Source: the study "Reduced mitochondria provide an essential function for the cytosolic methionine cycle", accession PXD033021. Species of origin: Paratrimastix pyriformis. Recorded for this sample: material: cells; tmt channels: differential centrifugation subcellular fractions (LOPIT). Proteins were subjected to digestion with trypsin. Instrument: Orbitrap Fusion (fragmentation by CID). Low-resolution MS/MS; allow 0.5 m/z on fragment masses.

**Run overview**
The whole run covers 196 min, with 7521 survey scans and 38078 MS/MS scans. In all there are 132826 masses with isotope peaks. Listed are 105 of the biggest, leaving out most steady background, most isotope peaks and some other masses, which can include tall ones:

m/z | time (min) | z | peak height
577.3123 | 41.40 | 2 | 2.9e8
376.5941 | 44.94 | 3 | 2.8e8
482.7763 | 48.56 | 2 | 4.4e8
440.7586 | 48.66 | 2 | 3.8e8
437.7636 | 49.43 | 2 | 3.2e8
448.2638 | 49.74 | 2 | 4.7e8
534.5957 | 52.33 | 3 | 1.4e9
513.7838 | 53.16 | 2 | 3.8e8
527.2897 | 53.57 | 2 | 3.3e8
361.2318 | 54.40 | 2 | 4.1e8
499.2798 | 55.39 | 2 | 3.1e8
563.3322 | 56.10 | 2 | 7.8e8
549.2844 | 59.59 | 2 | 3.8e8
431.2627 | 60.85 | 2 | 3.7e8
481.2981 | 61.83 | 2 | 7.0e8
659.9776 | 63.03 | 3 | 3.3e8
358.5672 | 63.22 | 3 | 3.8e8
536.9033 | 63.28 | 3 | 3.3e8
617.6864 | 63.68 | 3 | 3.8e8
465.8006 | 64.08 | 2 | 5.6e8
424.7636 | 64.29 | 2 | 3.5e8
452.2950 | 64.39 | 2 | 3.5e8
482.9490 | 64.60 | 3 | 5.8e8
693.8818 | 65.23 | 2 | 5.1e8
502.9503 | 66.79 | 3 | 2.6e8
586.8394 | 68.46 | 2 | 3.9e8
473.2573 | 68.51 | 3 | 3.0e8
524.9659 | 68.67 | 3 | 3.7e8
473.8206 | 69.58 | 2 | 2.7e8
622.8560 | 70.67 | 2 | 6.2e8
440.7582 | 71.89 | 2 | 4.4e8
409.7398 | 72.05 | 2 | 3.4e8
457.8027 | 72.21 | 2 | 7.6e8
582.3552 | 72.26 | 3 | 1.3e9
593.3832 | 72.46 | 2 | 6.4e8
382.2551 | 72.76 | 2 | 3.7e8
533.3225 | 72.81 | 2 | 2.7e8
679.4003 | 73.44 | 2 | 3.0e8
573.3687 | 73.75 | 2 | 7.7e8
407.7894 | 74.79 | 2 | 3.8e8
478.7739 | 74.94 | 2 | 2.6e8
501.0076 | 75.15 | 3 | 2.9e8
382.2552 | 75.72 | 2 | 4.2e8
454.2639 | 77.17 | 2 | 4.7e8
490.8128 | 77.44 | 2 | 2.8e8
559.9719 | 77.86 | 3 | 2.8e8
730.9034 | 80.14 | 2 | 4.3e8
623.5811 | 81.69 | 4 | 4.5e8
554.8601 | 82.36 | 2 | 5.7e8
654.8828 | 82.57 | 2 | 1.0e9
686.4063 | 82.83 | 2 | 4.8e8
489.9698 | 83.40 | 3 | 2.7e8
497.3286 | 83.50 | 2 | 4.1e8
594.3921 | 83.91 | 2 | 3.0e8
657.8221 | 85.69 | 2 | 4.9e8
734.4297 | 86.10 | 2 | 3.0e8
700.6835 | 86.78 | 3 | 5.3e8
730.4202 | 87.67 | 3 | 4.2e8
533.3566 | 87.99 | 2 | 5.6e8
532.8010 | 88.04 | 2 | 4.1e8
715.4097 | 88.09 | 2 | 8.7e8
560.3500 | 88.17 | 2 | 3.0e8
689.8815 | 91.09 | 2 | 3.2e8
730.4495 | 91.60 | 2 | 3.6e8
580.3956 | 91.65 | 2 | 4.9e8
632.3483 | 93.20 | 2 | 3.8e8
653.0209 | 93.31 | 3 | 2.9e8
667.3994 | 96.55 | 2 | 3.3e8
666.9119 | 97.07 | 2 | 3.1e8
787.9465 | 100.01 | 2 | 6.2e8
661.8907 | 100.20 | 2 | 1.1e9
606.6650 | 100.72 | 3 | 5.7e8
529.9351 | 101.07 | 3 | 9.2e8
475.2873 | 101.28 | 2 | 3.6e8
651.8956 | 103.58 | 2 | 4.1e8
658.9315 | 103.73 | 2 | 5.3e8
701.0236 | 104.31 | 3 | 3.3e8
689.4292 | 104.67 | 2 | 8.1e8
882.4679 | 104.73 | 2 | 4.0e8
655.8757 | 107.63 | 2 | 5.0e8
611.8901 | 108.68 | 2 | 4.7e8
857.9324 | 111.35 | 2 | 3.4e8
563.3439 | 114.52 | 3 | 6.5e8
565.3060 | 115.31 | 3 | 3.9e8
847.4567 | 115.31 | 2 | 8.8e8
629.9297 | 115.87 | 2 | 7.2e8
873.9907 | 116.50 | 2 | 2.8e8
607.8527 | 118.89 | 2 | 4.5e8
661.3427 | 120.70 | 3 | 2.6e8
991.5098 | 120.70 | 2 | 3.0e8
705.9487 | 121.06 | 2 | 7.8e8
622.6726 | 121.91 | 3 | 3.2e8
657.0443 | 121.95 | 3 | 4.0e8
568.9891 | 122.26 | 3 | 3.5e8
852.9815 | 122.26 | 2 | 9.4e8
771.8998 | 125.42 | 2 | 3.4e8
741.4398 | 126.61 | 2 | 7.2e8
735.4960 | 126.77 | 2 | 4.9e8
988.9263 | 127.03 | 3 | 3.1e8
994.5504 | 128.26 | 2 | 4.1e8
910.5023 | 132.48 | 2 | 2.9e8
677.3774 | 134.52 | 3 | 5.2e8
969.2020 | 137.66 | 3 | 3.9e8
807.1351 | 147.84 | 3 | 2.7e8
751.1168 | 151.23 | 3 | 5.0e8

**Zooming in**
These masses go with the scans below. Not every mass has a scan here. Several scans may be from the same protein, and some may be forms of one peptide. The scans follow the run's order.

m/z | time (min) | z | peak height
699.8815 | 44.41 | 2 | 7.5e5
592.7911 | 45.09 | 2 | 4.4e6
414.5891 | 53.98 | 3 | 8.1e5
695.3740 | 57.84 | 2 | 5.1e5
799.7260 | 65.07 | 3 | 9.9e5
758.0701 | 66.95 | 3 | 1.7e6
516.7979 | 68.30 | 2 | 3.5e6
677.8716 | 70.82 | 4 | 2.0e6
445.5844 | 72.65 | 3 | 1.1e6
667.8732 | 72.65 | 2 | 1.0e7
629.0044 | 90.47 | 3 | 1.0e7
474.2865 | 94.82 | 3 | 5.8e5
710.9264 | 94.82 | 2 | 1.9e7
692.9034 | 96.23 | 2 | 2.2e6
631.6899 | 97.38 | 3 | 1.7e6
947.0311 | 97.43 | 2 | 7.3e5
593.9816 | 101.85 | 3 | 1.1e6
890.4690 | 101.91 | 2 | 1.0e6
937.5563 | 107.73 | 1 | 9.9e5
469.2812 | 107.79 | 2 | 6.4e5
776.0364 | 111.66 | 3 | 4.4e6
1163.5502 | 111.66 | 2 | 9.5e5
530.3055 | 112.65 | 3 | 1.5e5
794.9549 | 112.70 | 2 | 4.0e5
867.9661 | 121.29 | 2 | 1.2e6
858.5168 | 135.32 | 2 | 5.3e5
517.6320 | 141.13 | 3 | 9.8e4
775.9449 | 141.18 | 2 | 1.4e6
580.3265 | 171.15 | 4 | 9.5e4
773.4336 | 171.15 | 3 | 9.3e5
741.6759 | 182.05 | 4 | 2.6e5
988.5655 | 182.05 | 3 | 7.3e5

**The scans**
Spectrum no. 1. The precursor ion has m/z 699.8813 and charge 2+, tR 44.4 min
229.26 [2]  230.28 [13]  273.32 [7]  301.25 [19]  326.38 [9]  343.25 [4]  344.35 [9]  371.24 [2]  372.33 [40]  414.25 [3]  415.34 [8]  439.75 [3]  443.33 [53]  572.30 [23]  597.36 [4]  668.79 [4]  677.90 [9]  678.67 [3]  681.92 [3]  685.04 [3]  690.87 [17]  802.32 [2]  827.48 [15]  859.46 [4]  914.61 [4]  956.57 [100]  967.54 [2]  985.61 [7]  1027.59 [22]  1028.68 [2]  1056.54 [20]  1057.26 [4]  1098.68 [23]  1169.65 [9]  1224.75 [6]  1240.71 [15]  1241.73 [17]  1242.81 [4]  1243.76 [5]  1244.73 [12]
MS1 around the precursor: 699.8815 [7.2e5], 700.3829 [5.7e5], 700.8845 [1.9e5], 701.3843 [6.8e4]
Sequences that fit:
* [TMT6plex]-AAAPGTESAAPAR	high, 99%
Protein: Translation initiation factor 4E (PAPYR_155, A0ABQ8UZE5)
Fragment assignments: 343.25 y3, 414.25 y4, 572.30 y6, 802.32 y8, 859.46 y9, 956.57 y10, 1027.59 y11, 1098.68 y12, 301.25 b1, 372.33 b2, 443.33 b3, 597.36 b5, 827.48 b7, 914.61 b8, 985.61 b9, 1056.54 b10, 1224.75 b12, 229.26 y2-NH3, 967.54 b9-H2O, 273.32 a1, 344.35 a2, 415.34 a3, 690.87 precursor-H2O 2+

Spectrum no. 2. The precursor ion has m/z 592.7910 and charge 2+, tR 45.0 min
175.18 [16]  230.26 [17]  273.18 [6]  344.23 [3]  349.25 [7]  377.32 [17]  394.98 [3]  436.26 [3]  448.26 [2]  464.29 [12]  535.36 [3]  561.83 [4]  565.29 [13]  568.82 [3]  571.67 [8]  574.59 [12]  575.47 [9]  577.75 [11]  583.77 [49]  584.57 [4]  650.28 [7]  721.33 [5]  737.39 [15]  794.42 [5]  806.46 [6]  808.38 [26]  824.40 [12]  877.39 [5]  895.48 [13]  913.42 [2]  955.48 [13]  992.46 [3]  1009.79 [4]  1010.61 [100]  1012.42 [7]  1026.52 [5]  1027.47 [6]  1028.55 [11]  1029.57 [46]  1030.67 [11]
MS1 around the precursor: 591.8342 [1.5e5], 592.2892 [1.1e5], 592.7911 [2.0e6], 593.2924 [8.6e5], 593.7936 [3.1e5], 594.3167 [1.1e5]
Sequences that fit:
* [TMT6plex]-FSEGSSADR	high, 99%
Protein: 26S proteasome regulatory subunit S10B B (PAPYR_4116, A0ABQ8UMN2)
Fragment assignments: 175.18 y1, 448.26 y4, 535.36 y5, 721.33 y7, 808.38 y8, 377.32 b1, 464.29 b2, 650.28 b4, 737.39 b5, 824.40 b6, 895.48 b7, 1010.61 b8, 273.18 y2-NH3, 344.23 y3-NH3, 806.46 b6-H2O, 877.39 b7-H2O, 992.46 b8-H2O, 349.25 a1, 436.26 a2, 565.29 a3, 583.77 precursor-H2O 2+

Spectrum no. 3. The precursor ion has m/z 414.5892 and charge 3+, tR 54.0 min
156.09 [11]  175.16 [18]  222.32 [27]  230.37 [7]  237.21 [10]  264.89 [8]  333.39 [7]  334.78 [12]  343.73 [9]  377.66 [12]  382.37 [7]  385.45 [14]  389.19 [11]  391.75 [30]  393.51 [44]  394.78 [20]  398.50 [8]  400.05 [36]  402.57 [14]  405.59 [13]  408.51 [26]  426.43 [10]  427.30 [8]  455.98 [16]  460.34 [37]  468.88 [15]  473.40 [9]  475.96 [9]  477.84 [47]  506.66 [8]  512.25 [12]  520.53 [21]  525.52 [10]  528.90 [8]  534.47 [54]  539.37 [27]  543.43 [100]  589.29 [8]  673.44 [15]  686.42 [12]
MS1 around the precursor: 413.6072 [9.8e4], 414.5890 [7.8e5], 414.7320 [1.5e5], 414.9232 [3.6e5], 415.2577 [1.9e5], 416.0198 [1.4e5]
Sequences that fit:
* [TMT6plex]-GRLPEATLR	high, 99%
Protein: Ubiquitin carboxyl-terminal hydrolase (PAPYR_2297, A0ABQ8UQ16)
Fragment assignments: 175.16 y1, 389.19 y3, 460.34 y4, 589.29 y5, 686.42 y6, 343.73 y6 2+, 400.05 y7 2+, 477.84 b7 2+, 534.47 b8 2+, 539.37 b3-NH3, 525.52 b8-H2O 2+

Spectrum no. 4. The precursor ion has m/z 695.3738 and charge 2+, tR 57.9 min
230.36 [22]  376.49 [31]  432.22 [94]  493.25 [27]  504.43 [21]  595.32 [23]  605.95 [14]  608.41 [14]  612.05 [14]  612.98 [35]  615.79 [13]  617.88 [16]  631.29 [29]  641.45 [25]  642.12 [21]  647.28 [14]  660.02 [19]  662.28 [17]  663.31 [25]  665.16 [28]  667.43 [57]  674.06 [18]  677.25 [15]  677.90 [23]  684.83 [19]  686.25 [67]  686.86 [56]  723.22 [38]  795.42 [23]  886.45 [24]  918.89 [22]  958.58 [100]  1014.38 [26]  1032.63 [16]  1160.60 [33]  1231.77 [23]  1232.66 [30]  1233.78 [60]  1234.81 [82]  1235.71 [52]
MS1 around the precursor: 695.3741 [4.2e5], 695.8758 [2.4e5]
Sequences that fit:
* [TMT6plex]-SDYQYQK[TMT6plex]	high, 99%
Protein: poly(A)-specific ribonuclease (PAPYR_7742, A0ABQ8UDQ9)
Fragment assignments: 376.49 y1, 504.43 y2, 667.43 y3, 795.42 y4, 958.58 y5, 432.22 b2, 595.32 b3, 886.45 b5, 1014.38 b6, 686.25 precursor-H2O 2+

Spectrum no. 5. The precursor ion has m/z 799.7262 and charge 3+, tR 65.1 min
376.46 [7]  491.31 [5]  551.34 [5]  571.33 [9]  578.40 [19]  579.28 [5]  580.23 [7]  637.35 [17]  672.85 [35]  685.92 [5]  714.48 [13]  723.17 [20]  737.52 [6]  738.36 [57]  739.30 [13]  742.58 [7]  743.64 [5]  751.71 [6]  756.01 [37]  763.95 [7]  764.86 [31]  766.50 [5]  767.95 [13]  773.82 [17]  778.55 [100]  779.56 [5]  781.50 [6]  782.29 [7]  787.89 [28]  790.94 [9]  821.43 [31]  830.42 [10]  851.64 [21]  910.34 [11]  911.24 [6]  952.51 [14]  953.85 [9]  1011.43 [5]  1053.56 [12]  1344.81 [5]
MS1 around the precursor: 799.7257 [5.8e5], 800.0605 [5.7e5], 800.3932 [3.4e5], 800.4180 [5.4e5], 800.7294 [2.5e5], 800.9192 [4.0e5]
Sequences that fit:
* [TMT6plex]-HLAAC[Carbamidomethyl]ETM[Oxidation]GGATTIC[Carbamidomethyl]SDK[TMT6plex]	high, 99%
Protein: Ion-transporting P-type ATPase (PAPYR_761, A0ABQ8UUE7)
Fragment assignments: 376.46 y1, 491.31 y2, 578.40 y3, 738.36 y4, 851.64 y5, 952.51 y6, 1053.56 y7, 551.34 b3, 782.29 b5, 580.23 b8 2+, 637.35 b10 2+, 1344.81 b11, 672.85 b11 2+, 723.17 b12 2+, 773.82 b13 2+, 830.42 b14 2+, 910.34 b15 2+, 953.85 b16 2+, 1011.43 b17 2+, 571.33 b8-H2O 2+, 714.48 b12-H2O 2+, 764.86 b13-H2O 2+, 821.43 b14-H2O 2+, 579.28 y3 iso1, 739.30 y4 iso1

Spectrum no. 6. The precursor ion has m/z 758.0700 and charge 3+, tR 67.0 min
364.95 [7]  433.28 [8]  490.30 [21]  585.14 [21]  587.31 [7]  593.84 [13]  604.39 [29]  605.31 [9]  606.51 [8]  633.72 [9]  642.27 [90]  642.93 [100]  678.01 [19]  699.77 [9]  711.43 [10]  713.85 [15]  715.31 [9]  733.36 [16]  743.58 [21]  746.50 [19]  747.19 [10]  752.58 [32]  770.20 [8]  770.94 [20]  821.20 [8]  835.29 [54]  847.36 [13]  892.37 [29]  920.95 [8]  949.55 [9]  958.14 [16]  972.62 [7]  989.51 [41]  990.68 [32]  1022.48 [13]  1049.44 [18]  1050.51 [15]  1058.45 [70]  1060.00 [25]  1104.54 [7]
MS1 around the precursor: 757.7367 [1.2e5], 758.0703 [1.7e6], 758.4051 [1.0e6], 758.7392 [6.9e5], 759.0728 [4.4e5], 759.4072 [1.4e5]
Sequences that fit:
* [TMT6plex]-ENVRPTLEDAANENGGK[TMT6plex]	high, 99%
Protein: Translation initiation factor 4E (PAPYR_155, A0ABQ8UZE5)
Fragment assignments: 433.28 y2, 490.30 y3, 604.39 y4, 733.36 y5, 847.36 y6, 989.51 y8, 1104.54 y9, 364.95 b4 2+, 585.14 b8 2+, 642.27 b9 2+, 678.01 b10 2+, 713.85 b11 2+, 770.20 b12 2+, 835.29 b13 2+, 920.95 b15 2+, 587.31 y4-NH3, 972.62 y8-NH3, 711.43 b4-NH3, 1022.48 b7-NH3, 715.31 y12-H2O 2+ or y5-H2O, 605.31 y4 iso1, 990.68 y8 iso1

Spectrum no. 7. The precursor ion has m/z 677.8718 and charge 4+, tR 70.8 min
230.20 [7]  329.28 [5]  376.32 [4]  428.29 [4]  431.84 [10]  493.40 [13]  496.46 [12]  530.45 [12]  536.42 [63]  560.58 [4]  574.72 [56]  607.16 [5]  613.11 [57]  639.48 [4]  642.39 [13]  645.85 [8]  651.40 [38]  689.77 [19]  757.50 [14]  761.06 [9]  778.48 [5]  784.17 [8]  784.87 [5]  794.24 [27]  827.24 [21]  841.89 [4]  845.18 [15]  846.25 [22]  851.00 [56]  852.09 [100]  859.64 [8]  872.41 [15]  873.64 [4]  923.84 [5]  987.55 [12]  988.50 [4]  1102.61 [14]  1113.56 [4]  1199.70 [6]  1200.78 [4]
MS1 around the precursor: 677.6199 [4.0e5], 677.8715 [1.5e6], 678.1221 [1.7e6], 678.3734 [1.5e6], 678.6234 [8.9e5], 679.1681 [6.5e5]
Sequences that fit:
* [TMT6plex]-VVVDDDDDEK[TMT6plex]EEK[TMT6plex]EK[TMT6plex]	high, 99%
Protein: TKL protein kinase (PAPYR_2362, A0ABQ8USJ7)
Fragment assignments: 376.32 y1, 431.84 y3 2+, 496.46 y4 2+, 536.42 y7 3+, 574.72 y8 3+, 613.11 y9 3+, 651.40 y10 3+, 689.77 y11 3+, 794.24 y14 3+, 329.28 b1, 428.29 b2, 642.39 b4, 757.50 b5, 872.41 b6, 987.55 b7, 859.64 b11 2+, 778.48 b14 3+, 1102.61 b8 or b13 2+, 988.50 b7 iso1

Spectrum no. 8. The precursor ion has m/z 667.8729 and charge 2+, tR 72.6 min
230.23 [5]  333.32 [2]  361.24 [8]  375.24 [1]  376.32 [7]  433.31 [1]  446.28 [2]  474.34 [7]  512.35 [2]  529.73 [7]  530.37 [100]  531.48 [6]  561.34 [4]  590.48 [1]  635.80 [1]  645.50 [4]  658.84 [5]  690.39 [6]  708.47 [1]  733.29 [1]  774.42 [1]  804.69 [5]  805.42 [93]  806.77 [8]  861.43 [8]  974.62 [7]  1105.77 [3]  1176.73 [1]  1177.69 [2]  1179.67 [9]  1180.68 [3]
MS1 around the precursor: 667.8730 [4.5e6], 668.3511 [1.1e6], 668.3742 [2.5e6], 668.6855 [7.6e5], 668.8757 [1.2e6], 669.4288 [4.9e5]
Sequences that fit:
* [TMT6plex]-MISEDPGK[TMT6plex]	high, 99%
Protein: 26S proteasome regulatory subunit S10B B (PAPYR_4116, A0ABQ8UMN2)
Fragment assignments: 376.32 y1, 433.31 y2, 530.37 y3, 645.50 y4, 861.43 y6, 974.62 y7, 361.24 b1, 474.34 b2, 561.34 b3, 690.39 b4, 805.42 b5, 512.35 y3-H2O, 333.32 a1, 446.28 a2, 658.84 precursor-H2O 2+, 531.48 y3 iso1

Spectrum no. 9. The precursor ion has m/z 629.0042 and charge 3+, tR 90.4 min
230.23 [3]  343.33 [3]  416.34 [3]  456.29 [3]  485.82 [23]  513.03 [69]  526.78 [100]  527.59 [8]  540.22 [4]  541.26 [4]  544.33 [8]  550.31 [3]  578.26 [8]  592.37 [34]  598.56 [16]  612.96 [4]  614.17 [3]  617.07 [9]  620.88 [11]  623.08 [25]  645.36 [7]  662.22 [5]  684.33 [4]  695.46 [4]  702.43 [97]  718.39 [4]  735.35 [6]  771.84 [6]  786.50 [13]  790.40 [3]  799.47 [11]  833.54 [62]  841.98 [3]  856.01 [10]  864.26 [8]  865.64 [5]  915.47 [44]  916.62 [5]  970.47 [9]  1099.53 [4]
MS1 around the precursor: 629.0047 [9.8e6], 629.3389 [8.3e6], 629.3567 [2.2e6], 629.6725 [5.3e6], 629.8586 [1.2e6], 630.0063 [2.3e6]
Sequences that fit:
* [TMT6plex]-ILGIC[Carbamidomethyl]EHMGTQQLR	high, 99%
Protein: Ion-transporting P-type ATPase (PAPYR_761, A0ABQ8UUE7)
Fragment assignments: 416.34 y3, 544.33 y4, 645.36 y5, 702.43 y6, 833.54 y7, 970.47 y8, 485.82 y8 2+, 1099.53 y9, 550.31 y9 2+, 771.84 y13 2+, 343.33 b1, 456.29 b2, 786.50 b5, 915.47 b6, 526.78 b7 2+, 592.37 b8 2+, 620.88 b9 2+, 735.35 b11 2+, 799.47 b12 2+, 856.01 b13 2+, 684.33 y6-H2O, 541.26 y9-H2O 2+, 790.40 b12-H2O 2+, 623.08 precursor-H2O 3+, 916.62 b6 iso1

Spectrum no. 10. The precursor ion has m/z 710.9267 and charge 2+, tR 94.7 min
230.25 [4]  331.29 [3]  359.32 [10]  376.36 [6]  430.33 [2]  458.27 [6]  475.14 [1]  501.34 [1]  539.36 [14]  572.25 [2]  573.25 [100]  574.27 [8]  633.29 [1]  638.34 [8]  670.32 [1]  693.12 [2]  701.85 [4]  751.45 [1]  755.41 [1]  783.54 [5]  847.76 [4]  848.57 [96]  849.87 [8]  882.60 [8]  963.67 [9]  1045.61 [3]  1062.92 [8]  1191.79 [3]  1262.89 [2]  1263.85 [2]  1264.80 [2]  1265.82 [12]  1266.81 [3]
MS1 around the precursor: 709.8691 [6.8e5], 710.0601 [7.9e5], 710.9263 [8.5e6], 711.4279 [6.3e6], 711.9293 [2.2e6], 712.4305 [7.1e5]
Sequences that fit:
* [TMT6plex]-EVDPIVYK[TMT6plex]	high, 99%
Protein: 26S proteasome regulatory subunit S10B B (PAPYR_4116, A0ABQ8UMN2)
Fragment assignments: 376.36 y1, 539.36 y2, 638.34 y3, 848.57 y5, 963.67 y6, 458.27 b2, 573.25 b3, 670.32 b4, 783.54 b5, 882.60 b6, 1045.61 b7, 331.29 a1, 430.33 a2, 359.32 b1 or y1-NH3, 701.85 precursor-H2O 2+, 574.27 b3 iso1

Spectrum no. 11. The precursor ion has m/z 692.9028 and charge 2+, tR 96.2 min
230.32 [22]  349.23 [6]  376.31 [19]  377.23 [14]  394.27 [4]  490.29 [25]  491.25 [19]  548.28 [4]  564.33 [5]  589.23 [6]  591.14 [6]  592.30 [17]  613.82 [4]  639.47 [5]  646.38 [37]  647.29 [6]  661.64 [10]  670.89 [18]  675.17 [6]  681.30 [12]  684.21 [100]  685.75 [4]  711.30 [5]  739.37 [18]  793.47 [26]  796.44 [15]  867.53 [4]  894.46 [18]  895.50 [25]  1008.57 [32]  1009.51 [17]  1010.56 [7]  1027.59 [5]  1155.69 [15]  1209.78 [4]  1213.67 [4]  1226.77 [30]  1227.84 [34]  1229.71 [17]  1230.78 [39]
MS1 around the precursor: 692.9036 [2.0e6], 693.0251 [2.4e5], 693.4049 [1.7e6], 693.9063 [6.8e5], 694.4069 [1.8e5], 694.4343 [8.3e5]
Sequences that fit:
* [TMT6plex]-FNTFGVNK[TMT6plex]	high, 99%
Protein: Ion-transporting P-type ATPase (PAPYR_761, A0ABQ8UUE7)
Fragment assignments: 376.31 y1, 490.29 y2, 589.23 y3, 646.38 y4, 793.47 y5, 894.46 y6, 1008.57 y7, 377.23 b1, 491.25 b2, 592.30 b3, 739.37 b4, 796.44 b5, 895.50 b6, 349.23 a1, 564.33 a3, 711.30 a4, 867.53 a6, 684.21 precursor-H2O 2+, 647.29 y4 iso1

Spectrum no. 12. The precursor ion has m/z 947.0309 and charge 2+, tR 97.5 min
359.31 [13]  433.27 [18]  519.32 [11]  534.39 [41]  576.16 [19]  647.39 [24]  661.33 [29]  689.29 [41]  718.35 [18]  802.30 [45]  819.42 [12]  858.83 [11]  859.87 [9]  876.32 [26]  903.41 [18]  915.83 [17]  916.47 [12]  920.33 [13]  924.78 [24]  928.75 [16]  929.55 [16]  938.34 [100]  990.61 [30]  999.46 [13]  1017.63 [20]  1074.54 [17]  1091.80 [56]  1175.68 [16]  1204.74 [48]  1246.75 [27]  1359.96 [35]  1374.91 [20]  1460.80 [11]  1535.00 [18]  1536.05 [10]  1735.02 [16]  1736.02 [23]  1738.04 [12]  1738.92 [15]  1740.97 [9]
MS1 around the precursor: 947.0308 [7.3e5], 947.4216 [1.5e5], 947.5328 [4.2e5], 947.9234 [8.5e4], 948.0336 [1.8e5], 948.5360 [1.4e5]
Sequences that fit:
* [TMT6plex]-EC[Carbamidomethyl]GILTNGTAITGK[TMT6plex]	high, 99%
Protein: Ion-transporting P-type ATPase (PAPYR_761, A0ABQ8UUE7)
Fragment assignments: 433.27 y2, 534.39 y3, 647.39 y4, 718.35 y5, 819.42 y6, 876.32 y7, 990.61 y8, 1091.80 y9, 1204.74 y10, 1374.91 y12, 1535.00 y13, 359.31 b1, 519.32 b2, 576.16 b3, 689.29 b4, 802.30 b5, 903.41 b6, 1017.63 b7, 1074.54 b8, 1175.68 b9, 1246.75 b10, 1359.96 b11, 1460.80 b12, 999.46 b7-H2O, 661.33 a4, 938.34 precursor-H2O 2+, 1536.05 y13 iso1

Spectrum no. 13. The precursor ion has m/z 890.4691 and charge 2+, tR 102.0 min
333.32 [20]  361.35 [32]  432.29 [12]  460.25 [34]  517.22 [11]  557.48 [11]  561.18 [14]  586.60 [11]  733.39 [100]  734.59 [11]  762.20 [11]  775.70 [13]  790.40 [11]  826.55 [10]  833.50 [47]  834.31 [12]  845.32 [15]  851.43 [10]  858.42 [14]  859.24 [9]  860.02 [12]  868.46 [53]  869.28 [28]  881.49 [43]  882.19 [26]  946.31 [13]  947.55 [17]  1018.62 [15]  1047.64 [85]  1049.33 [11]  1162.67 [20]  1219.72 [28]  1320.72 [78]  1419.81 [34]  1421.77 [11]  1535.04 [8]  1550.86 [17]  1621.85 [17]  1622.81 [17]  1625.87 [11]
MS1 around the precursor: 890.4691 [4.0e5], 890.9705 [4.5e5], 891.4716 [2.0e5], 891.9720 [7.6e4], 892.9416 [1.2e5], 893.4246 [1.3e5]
Sequences that fit:
* [TMT6plex]-MVTGDTIATAC[Carbamidomethyl]AIAR	high, 99%
Protein: Ion-transporting P-type ATPase (PAPYR_761, A0ABQ8UUE7)
Fragment assignments: 833.50 y8, 1047.64 y10, 1162.67 y11, 1219.72 y12, 1320.72 y13, 1419.81 y14, 361.35 b1, 460.25 b2, 733.39 b5, 947.55 b7, 1018.62 b8, 1421.77 b12, 333.32 a1, 432.29 a2, 881.49 precursor-H2O 2+, 734.59 b5 iso1, 834.31 y8 iso1

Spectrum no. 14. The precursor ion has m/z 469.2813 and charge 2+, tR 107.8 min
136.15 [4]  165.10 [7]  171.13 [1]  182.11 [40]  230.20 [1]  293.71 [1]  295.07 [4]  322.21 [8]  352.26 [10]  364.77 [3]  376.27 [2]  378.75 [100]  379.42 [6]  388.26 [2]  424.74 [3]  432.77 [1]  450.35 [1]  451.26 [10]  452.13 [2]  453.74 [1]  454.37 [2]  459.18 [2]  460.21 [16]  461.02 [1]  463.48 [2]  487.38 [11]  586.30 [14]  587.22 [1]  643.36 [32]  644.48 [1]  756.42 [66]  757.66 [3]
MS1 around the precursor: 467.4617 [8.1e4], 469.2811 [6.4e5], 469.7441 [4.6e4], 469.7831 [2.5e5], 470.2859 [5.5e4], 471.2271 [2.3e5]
Sequences that fit:
* [TMT6plex]-SAVVGLY	high, 99%
Protein: Ion-transporting P-type ATPase (PAPYR_761, A0ABQ8UUE7)
Fragment assignments: 182.11 y1, 295.07 y2, 352.26 y3, 451.26 y4, 487.38 b3, 586.30 b4, 643.36 b5, 756.42 b6, 165.10 y1-NH3, 460.21 precursor-H2O 2+, 136.15 immonium Y, 452.13 y4 iso1, 587.22 b4 iso1, 644.48 b5 iso1

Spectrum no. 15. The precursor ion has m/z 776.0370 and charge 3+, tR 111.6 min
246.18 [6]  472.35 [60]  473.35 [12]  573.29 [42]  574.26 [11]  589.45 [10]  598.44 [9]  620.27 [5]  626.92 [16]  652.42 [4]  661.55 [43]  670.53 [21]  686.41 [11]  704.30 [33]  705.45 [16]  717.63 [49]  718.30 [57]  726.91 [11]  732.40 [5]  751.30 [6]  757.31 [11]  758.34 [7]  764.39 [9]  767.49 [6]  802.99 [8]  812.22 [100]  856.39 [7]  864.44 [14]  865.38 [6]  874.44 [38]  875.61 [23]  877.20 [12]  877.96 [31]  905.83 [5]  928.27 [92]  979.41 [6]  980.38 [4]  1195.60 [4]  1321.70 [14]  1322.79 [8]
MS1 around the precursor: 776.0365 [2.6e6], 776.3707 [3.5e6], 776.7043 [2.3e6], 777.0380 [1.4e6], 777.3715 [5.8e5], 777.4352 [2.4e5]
Sequences that fit:
* [TMT6plex]-C[Carbamidomethyl]TEMIDSEGSIVAMTPEAR	high, 99%
Protein: Ion-transporting P-type ATPase (PAPYR_761, A0ABQ8UUE7)
Fragment assignments: 246.18 y2, 472.35 y4, 573.29 y5, 704.30 y6, 874.44 y8, 620.27 b3, 751.30 b4, 864.44 b5, 979.41 b6, 1195.60 b8, 598.44 b8 2+, 626.92 b9 2+, 670.53 b10 2+, 726.91 b11 2+, 812.22 b13 2+, 877.20 b14 2+, 928.27 b15 2+, 686.41 y6-H2O, 757.31 y7-H2O, 856.39 y8-H2O, 661.55 b10-H2O 2+, 767.49 b12-H2O 2+, 802.99 b13-H2O 2+, 473.35 y4 iso1, 574.26 y5 iso1, 705.45 y6 iso1, 865.38 b5 iso1, 875.61 y8 iso1, 980.38 b6 iso1

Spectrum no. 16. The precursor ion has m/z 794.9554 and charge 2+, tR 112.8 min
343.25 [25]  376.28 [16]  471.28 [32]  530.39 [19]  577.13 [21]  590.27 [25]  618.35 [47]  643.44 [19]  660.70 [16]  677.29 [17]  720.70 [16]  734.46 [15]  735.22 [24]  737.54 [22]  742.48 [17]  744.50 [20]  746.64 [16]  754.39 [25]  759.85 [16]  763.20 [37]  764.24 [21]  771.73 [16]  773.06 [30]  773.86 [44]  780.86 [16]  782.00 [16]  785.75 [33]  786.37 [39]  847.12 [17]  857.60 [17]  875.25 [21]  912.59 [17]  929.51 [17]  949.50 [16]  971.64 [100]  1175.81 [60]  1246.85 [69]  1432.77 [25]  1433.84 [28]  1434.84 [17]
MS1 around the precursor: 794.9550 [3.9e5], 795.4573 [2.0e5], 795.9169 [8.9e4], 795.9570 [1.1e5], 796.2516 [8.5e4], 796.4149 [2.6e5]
Sequences that fit:
* [TMT6plex]-LAGFPTLGVQNSR	high, 99%
Protein: Aurora kinase (PAPYR_2020, A0ABQ8USN2)
Fragment assignments: 376.28 y3, 773.06 y7, 971.64 y9, 1175.81 y11, 1246.85 y12, 343.25 b1, 471.28 b3, 618.35 b4, 929.51 b7, 590.27 a4, 786.37 precursor-H2O 2+

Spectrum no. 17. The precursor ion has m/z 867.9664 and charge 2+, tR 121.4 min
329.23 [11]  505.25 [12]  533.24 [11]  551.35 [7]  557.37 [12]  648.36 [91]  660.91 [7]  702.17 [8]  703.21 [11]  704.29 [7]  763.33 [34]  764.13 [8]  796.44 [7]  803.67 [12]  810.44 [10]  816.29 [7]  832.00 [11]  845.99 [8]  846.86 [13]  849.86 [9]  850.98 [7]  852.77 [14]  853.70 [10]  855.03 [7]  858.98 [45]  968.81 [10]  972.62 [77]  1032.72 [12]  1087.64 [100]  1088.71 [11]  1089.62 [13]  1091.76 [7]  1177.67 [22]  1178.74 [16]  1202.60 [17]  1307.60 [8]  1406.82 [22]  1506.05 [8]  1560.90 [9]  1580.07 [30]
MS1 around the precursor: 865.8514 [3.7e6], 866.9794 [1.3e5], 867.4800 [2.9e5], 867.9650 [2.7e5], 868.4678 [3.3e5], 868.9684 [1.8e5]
Sequences that fit:
* [TMT6plex]-VGFN[Deamidated]DVGGLTEQLR	high, 99%
Protein: 26S proteasome regulatory subunit S10B B (PAPYR_4116, A0ABQ8UMN2)
Fragment assignments: 816.29 y7, 972.62 y9, 1087.64 y10, 1202.60 y11, 1406.82 y13, 329.23 b1, 533.24 b3, 648.36 b4, 763.33 b5, 1089.62 b9, 1560.90 b13, 505.25 a3, 858.98 precursor-H2O 2+, 1088.71 y10 iso1

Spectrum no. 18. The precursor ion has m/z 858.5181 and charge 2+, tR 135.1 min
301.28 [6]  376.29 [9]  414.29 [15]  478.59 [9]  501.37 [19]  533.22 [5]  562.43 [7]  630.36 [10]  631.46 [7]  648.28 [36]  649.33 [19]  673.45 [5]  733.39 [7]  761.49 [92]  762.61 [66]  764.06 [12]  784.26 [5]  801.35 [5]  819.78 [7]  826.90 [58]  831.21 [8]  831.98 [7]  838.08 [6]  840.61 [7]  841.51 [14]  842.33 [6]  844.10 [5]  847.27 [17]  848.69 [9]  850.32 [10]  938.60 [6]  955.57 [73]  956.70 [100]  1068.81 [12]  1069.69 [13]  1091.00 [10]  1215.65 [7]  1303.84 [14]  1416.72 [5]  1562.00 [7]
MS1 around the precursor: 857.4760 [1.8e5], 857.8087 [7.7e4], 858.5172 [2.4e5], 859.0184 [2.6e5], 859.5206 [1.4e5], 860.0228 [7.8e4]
Sequences that fit:
* [TMT6plex]-ALSFLPPAQWK[TMT6plex]	high, 99%
Protein: TKL protein kinase (PAPYR_2362, A0ABQ8USJ7)
Fragment assignments: 376.29 y1, 562.43 y2, 955.57 y6, 478.59 y6 2+, 1068.81 y7, 1215.65 y8, 301.28 b1, 414.29 b2, 501.37 b3, 648.28 b4, 673.45 y3-NH3, 841.51 y5-NH3, 630.36 b4-H2O, 840.61 b6-H2O, 761.49 y4 or b5, 850.32 precursor-NH3 2+, 649.33 b4 iso1, 842.33 y5-NH3 iso1

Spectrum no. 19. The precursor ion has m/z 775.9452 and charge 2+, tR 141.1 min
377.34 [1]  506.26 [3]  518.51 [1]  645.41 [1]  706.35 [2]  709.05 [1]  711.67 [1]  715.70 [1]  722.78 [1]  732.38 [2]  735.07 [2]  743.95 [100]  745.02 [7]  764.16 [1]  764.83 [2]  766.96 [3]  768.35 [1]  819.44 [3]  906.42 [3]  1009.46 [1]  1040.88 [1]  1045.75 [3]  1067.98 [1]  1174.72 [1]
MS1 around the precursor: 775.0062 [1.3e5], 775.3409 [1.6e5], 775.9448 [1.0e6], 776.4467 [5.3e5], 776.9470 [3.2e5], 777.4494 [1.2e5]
Sequences that fit:
* [TMT6plex]-FESLLSPIM[Oxidation]LR	fairly high, 90%
Protein: Ion-transporting P-type ATPase (PAPYR_761, A0ABQ8UUE7)
Fragment assignments: 732.38 y6, 1045.75 y9, 506.26 b2, 706.35 b4, 819.44 b5, 906.42 b6, 766.96 precursor-H2O 2+

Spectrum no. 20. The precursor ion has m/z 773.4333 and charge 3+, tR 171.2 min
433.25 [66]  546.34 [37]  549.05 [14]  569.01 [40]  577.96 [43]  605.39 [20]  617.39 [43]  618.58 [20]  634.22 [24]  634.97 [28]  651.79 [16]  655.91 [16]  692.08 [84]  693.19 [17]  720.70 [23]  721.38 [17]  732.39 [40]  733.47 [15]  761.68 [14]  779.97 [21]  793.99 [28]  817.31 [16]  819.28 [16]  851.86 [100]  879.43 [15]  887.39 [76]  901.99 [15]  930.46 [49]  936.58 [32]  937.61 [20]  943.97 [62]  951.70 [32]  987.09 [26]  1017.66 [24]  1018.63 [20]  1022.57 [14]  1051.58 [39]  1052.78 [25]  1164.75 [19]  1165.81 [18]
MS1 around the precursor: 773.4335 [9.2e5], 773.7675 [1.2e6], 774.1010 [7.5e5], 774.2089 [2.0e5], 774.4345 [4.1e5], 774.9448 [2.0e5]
Sequences that fit:
* [TMT6plex]-TLMELLSHLDGFDALGK[TMT6plex]	high, 99%
Protein: 26S proteasome regulatory subunit S10B B (PAPYR_4116, A0ABQ8UMN2)
Fragment assignments: 433.25 y2, 546.34 y3, 617.39 y4, 732.39 y5, 879.43 y6, 936.58 y7, 1051.58 y8, 1164.75 y9, 651.79 y10 2+, 817.31 b5, 930.46 b6, 1017.66 b7, 577.96 b8 2+, 634.22 b9 2+, 692.08 b10 2+, 720.70 b11 2+, 793.99 b12 2+, 851.86 b13 2+, 887.39 b14 2+, 943.97 b15 2+, 569.01 b8-H2O 2+, 618.58 y4 iso1, 733.47 y5 iso1, 937.61 y7 iso1, 1052.78 y8 iso1

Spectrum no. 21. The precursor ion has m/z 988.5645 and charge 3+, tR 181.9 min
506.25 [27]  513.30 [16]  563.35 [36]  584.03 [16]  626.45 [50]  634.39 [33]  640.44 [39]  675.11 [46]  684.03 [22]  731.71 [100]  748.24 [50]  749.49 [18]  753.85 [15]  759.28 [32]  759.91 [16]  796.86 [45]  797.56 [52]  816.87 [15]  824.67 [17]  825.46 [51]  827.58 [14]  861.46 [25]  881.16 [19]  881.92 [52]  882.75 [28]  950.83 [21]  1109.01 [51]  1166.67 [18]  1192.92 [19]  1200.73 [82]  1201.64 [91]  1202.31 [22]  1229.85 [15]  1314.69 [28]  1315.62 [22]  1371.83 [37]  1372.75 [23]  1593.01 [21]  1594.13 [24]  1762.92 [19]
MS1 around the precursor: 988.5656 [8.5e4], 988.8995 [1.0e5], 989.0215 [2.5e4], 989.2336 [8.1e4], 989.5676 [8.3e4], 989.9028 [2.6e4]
Sequences that fit:
* [TMT6plex]-LVALPNLTDLSLIGNPIEINAGPAYR	fairly high, 90%
Protein: Dynein axonemal light chain 1 (PAPYR_10547, A0ABQ8U8J6)
Fragment assignments: 506.25 y4, 563.35 y5, 634.39 y6, 748.24 y7, 861.46 y8, 1200.73 y11, 1314.69 y12, 1371.83 y13, 513.30 b3, 626.45 b4, 1166.67 b9, 584.03 b9 2+, 640.44 b10 2+, 684.03 b11 2+, 1593.01 b13, 796.86 b13 2+, 825.46 b14 2+, 1109.01 b19 2+, 1201.64 b21 2+, 1229.85 b22 2+, 1315.62 y12 iso1, 1372.75 y13 iso1, 1594.13 b13 iso1

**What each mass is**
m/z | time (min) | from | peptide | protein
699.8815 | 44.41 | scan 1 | [TMT6plex]-AAAPGTESAAPAR | Translation initiation factor 4E (A0ABQ8UZE5)
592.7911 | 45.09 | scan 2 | [TMT6plex]-FSEGSSADR | 26S proteasome regulatory subunit S10B B (A0ABQ8UMN2)
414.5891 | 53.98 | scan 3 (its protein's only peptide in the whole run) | [TMT6plex]-GRLPEATLR | Ubiquitin carboxyl-terminal hydrolase (A0ABQ8UQ16) (rests on one peptide)
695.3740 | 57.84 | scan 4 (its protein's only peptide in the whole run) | [TMT6plex]-SDYQYQK[TMT6plex] | poly(A)-specific ribonuclease (A0ABQ8UDQ9) (rests on one peptide)
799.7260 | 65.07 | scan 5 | [TMT6plex]-HLAAC[Carbamidomethyl]ETM[Oxidation]GGATTIC[Carbamidomethyl]SDK[TMT6plex] | Ion-transporting P-type ATPase (A0ABQ8UUE7)
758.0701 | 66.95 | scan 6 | [TMT6plex]-ENVRPTLEDAANENGGK[TMT6plex] | Translation initiation factor 4E (A0ABQ8UZE5)
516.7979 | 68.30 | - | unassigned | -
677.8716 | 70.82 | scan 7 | [TMT6plex]-VVVDDDDDEK[TMT6plex]EEK[TMT6plex]EK[TMT6plex] | TKL protein kinase (A0ABQ8USJ7)
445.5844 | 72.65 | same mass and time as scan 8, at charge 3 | [TMT6plex]-MISEDPGK[TMT6plex] | 26S proteasome regulatory subunit S10B B (A0ABQ8UMN2)
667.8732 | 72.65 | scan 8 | [TMT6plex]-MISEDPGK[TMT6plex] | 26S proteasome regulatory subunit S10B B (A0ABQ8UMN2)
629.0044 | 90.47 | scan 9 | [TMT6plex]-ILGIC[Carbamidomethyl]EHMGTQQLR | Ion-transporting P-type ATPase (A0ABQ8UUE7)
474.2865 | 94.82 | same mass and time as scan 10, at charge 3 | [TMT6plex]-EVDPIVYK[TMT6plex] | 26S proteasome regulatory subunit S10B B (A0ABQ8UMN2)
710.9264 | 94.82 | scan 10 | [TMT6plex]-EVDPIVYK[TMT6plex] | 26S proteasome regulatory subunit S10B B (A0ABQ8UMN2)
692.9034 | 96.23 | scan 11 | [TMT6plex]-FNTFGVNK[TMT6plex] | Ion-transporting P-type ATPase (A0ABQ8UUE7)
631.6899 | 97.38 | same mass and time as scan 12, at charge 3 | [TMT6plex]-EC[Carbamidomethyl]GILTNGTAITGK[TMT6plex] | Ion-transporting P-type ATPase (A0ABQ8UUE7)
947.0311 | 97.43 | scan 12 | [TMT6plex]-EC[Carbamidomethyl]GILTNGTAITGK[TMT6plex] | Ion-transporting P-type ATPase (A0ABQ8UUE7)
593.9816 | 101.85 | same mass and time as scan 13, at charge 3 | [TMT6plex]-MVTGDTIATAC[Carbamidomethyl]AIAR | Ion-transporting P-type ATPase (A0ABQ8UUE7)
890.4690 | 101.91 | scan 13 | [TMT6plex]-MVTGDTIATAC[Carbamidomethyl]AIAR | Ion-transporting P-type ATPase (A0ABQ8UUE7)
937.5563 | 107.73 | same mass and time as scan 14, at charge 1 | [TMT6plex]-SAVVGLY | Ion-transporting P-type ATPase (A0ABQ8UUE7)
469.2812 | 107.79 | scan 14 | [TMT6plex]-SAVVGLY | Ion-transporting P-type ATPase (A0ABQ8UUE7)
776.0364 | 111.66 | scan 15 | [TMT6plex]-C[Carbamidomethyl]TEMIDSEGSIVAMTPEAR | Ion-transporting P-type ATPase (A0ABQ8UUE7)
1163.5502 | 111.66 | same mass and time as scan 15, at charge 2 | [TMT6plex]-C[Carbamidomethyl]TEMIDSEGSIVAMTPEAR | Ion-transporting P-type ATPase (A0ABQ8UUE7)
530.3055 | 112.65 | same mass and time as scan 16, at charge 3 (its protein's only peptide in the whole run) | [TMT6plex]-LAGFPTLGVQNSR | Aurora kinase (A0ABQ8USN2) (rests on one peptide)
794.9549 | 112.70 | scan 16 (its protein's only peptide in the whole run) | [TMT6plex]-LAGFPTLGVQNSR | Aurora kinase (A0ABQ8USN2) (rests on one peptide)
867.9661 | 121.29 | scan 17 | [TMT6plex]-VGFN[Deamidated]DVGGLTEQLR | 26S proteasome regulatory subunit S10B B (A0ABQ8UMN2)
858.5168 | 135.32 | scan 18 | [TMT6plex]-ALSFLPPAQWK[TMT6plex] | TKL protein kinase (A0ABQ8USJ7)
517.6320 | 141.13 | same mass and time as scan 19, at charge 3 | [TMT6plex]-FESLLSPIM[Oxidation]LR | Ion-transporting P-type ATPase (A0ABQ8UUE7)
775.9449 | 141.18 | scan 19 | [TMT6plex]-FESLLSPIM[Oxidation]LR | Ion-transporting P-type ATPase (A0ABQ8UUE7)
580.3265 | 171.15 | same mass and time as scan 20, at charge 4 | [TMT6plex]-TLMELLSHLDGFDALGK[TMT6plex] | 26S proteasome regulatory subunit S10B B (A0ABQ8UMN2)
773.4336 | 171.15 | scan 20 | [TMT6plex]-TLMELLSHLDGFDALGK[TMT6plex] | 26S proteasome regulatory subunit S10B B (A0ABQ8UMN2)
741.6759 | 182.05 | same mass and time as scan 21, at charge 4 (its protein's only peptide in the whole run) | [TMT6plex]-LVALPNLTDLSLIGNPIEINAGPAYR | Dynein axonemal light chain 1 (A0ABQ8U8J6) (rests on one peptide)
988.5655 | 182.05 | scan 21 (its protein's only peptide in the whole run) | [TMT6plex]-LVALPNLTDLSLIGNPIEINAGPAYR | Dynein axonemal light chain 1 (A0ABQ8U8J6) (rests on one peptide)

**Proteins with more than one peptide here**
- Scans 1 and 6: 2 peptides of Translation initiation factor 4E (PAPYR_155, A0ABQ8UZE5). These scans cover residues 109-125 and 669-681 of its 875 residues.
- Scans 2, 8, 10, 17 and 20: 5 peptides of 26S proteasome regulatory subunit S10B B (PAPYR_4116, A0ABQ8UMN2). These scans cover residues 114-143, 243-251 and 256-272 of its 389 residues.
- Scans 5, 9, 11, 12, 13, 14, 15 and 19: 8 peptides of Ion-transporting P-type ATPase (PAPYR_761, A0ABQ8UUE7). These scans cover residues 66-73, 362-379, 469-475, 537-555, 558-571, 627-655 and 819-829 of its 1045 residues.
- Scans 7 and 18: 2 peptides of TKL protein kinase (PAPYR_2362, A0ABQ8USJ7). These scans cover residues 48-58 and 322-336 of its 366 residues.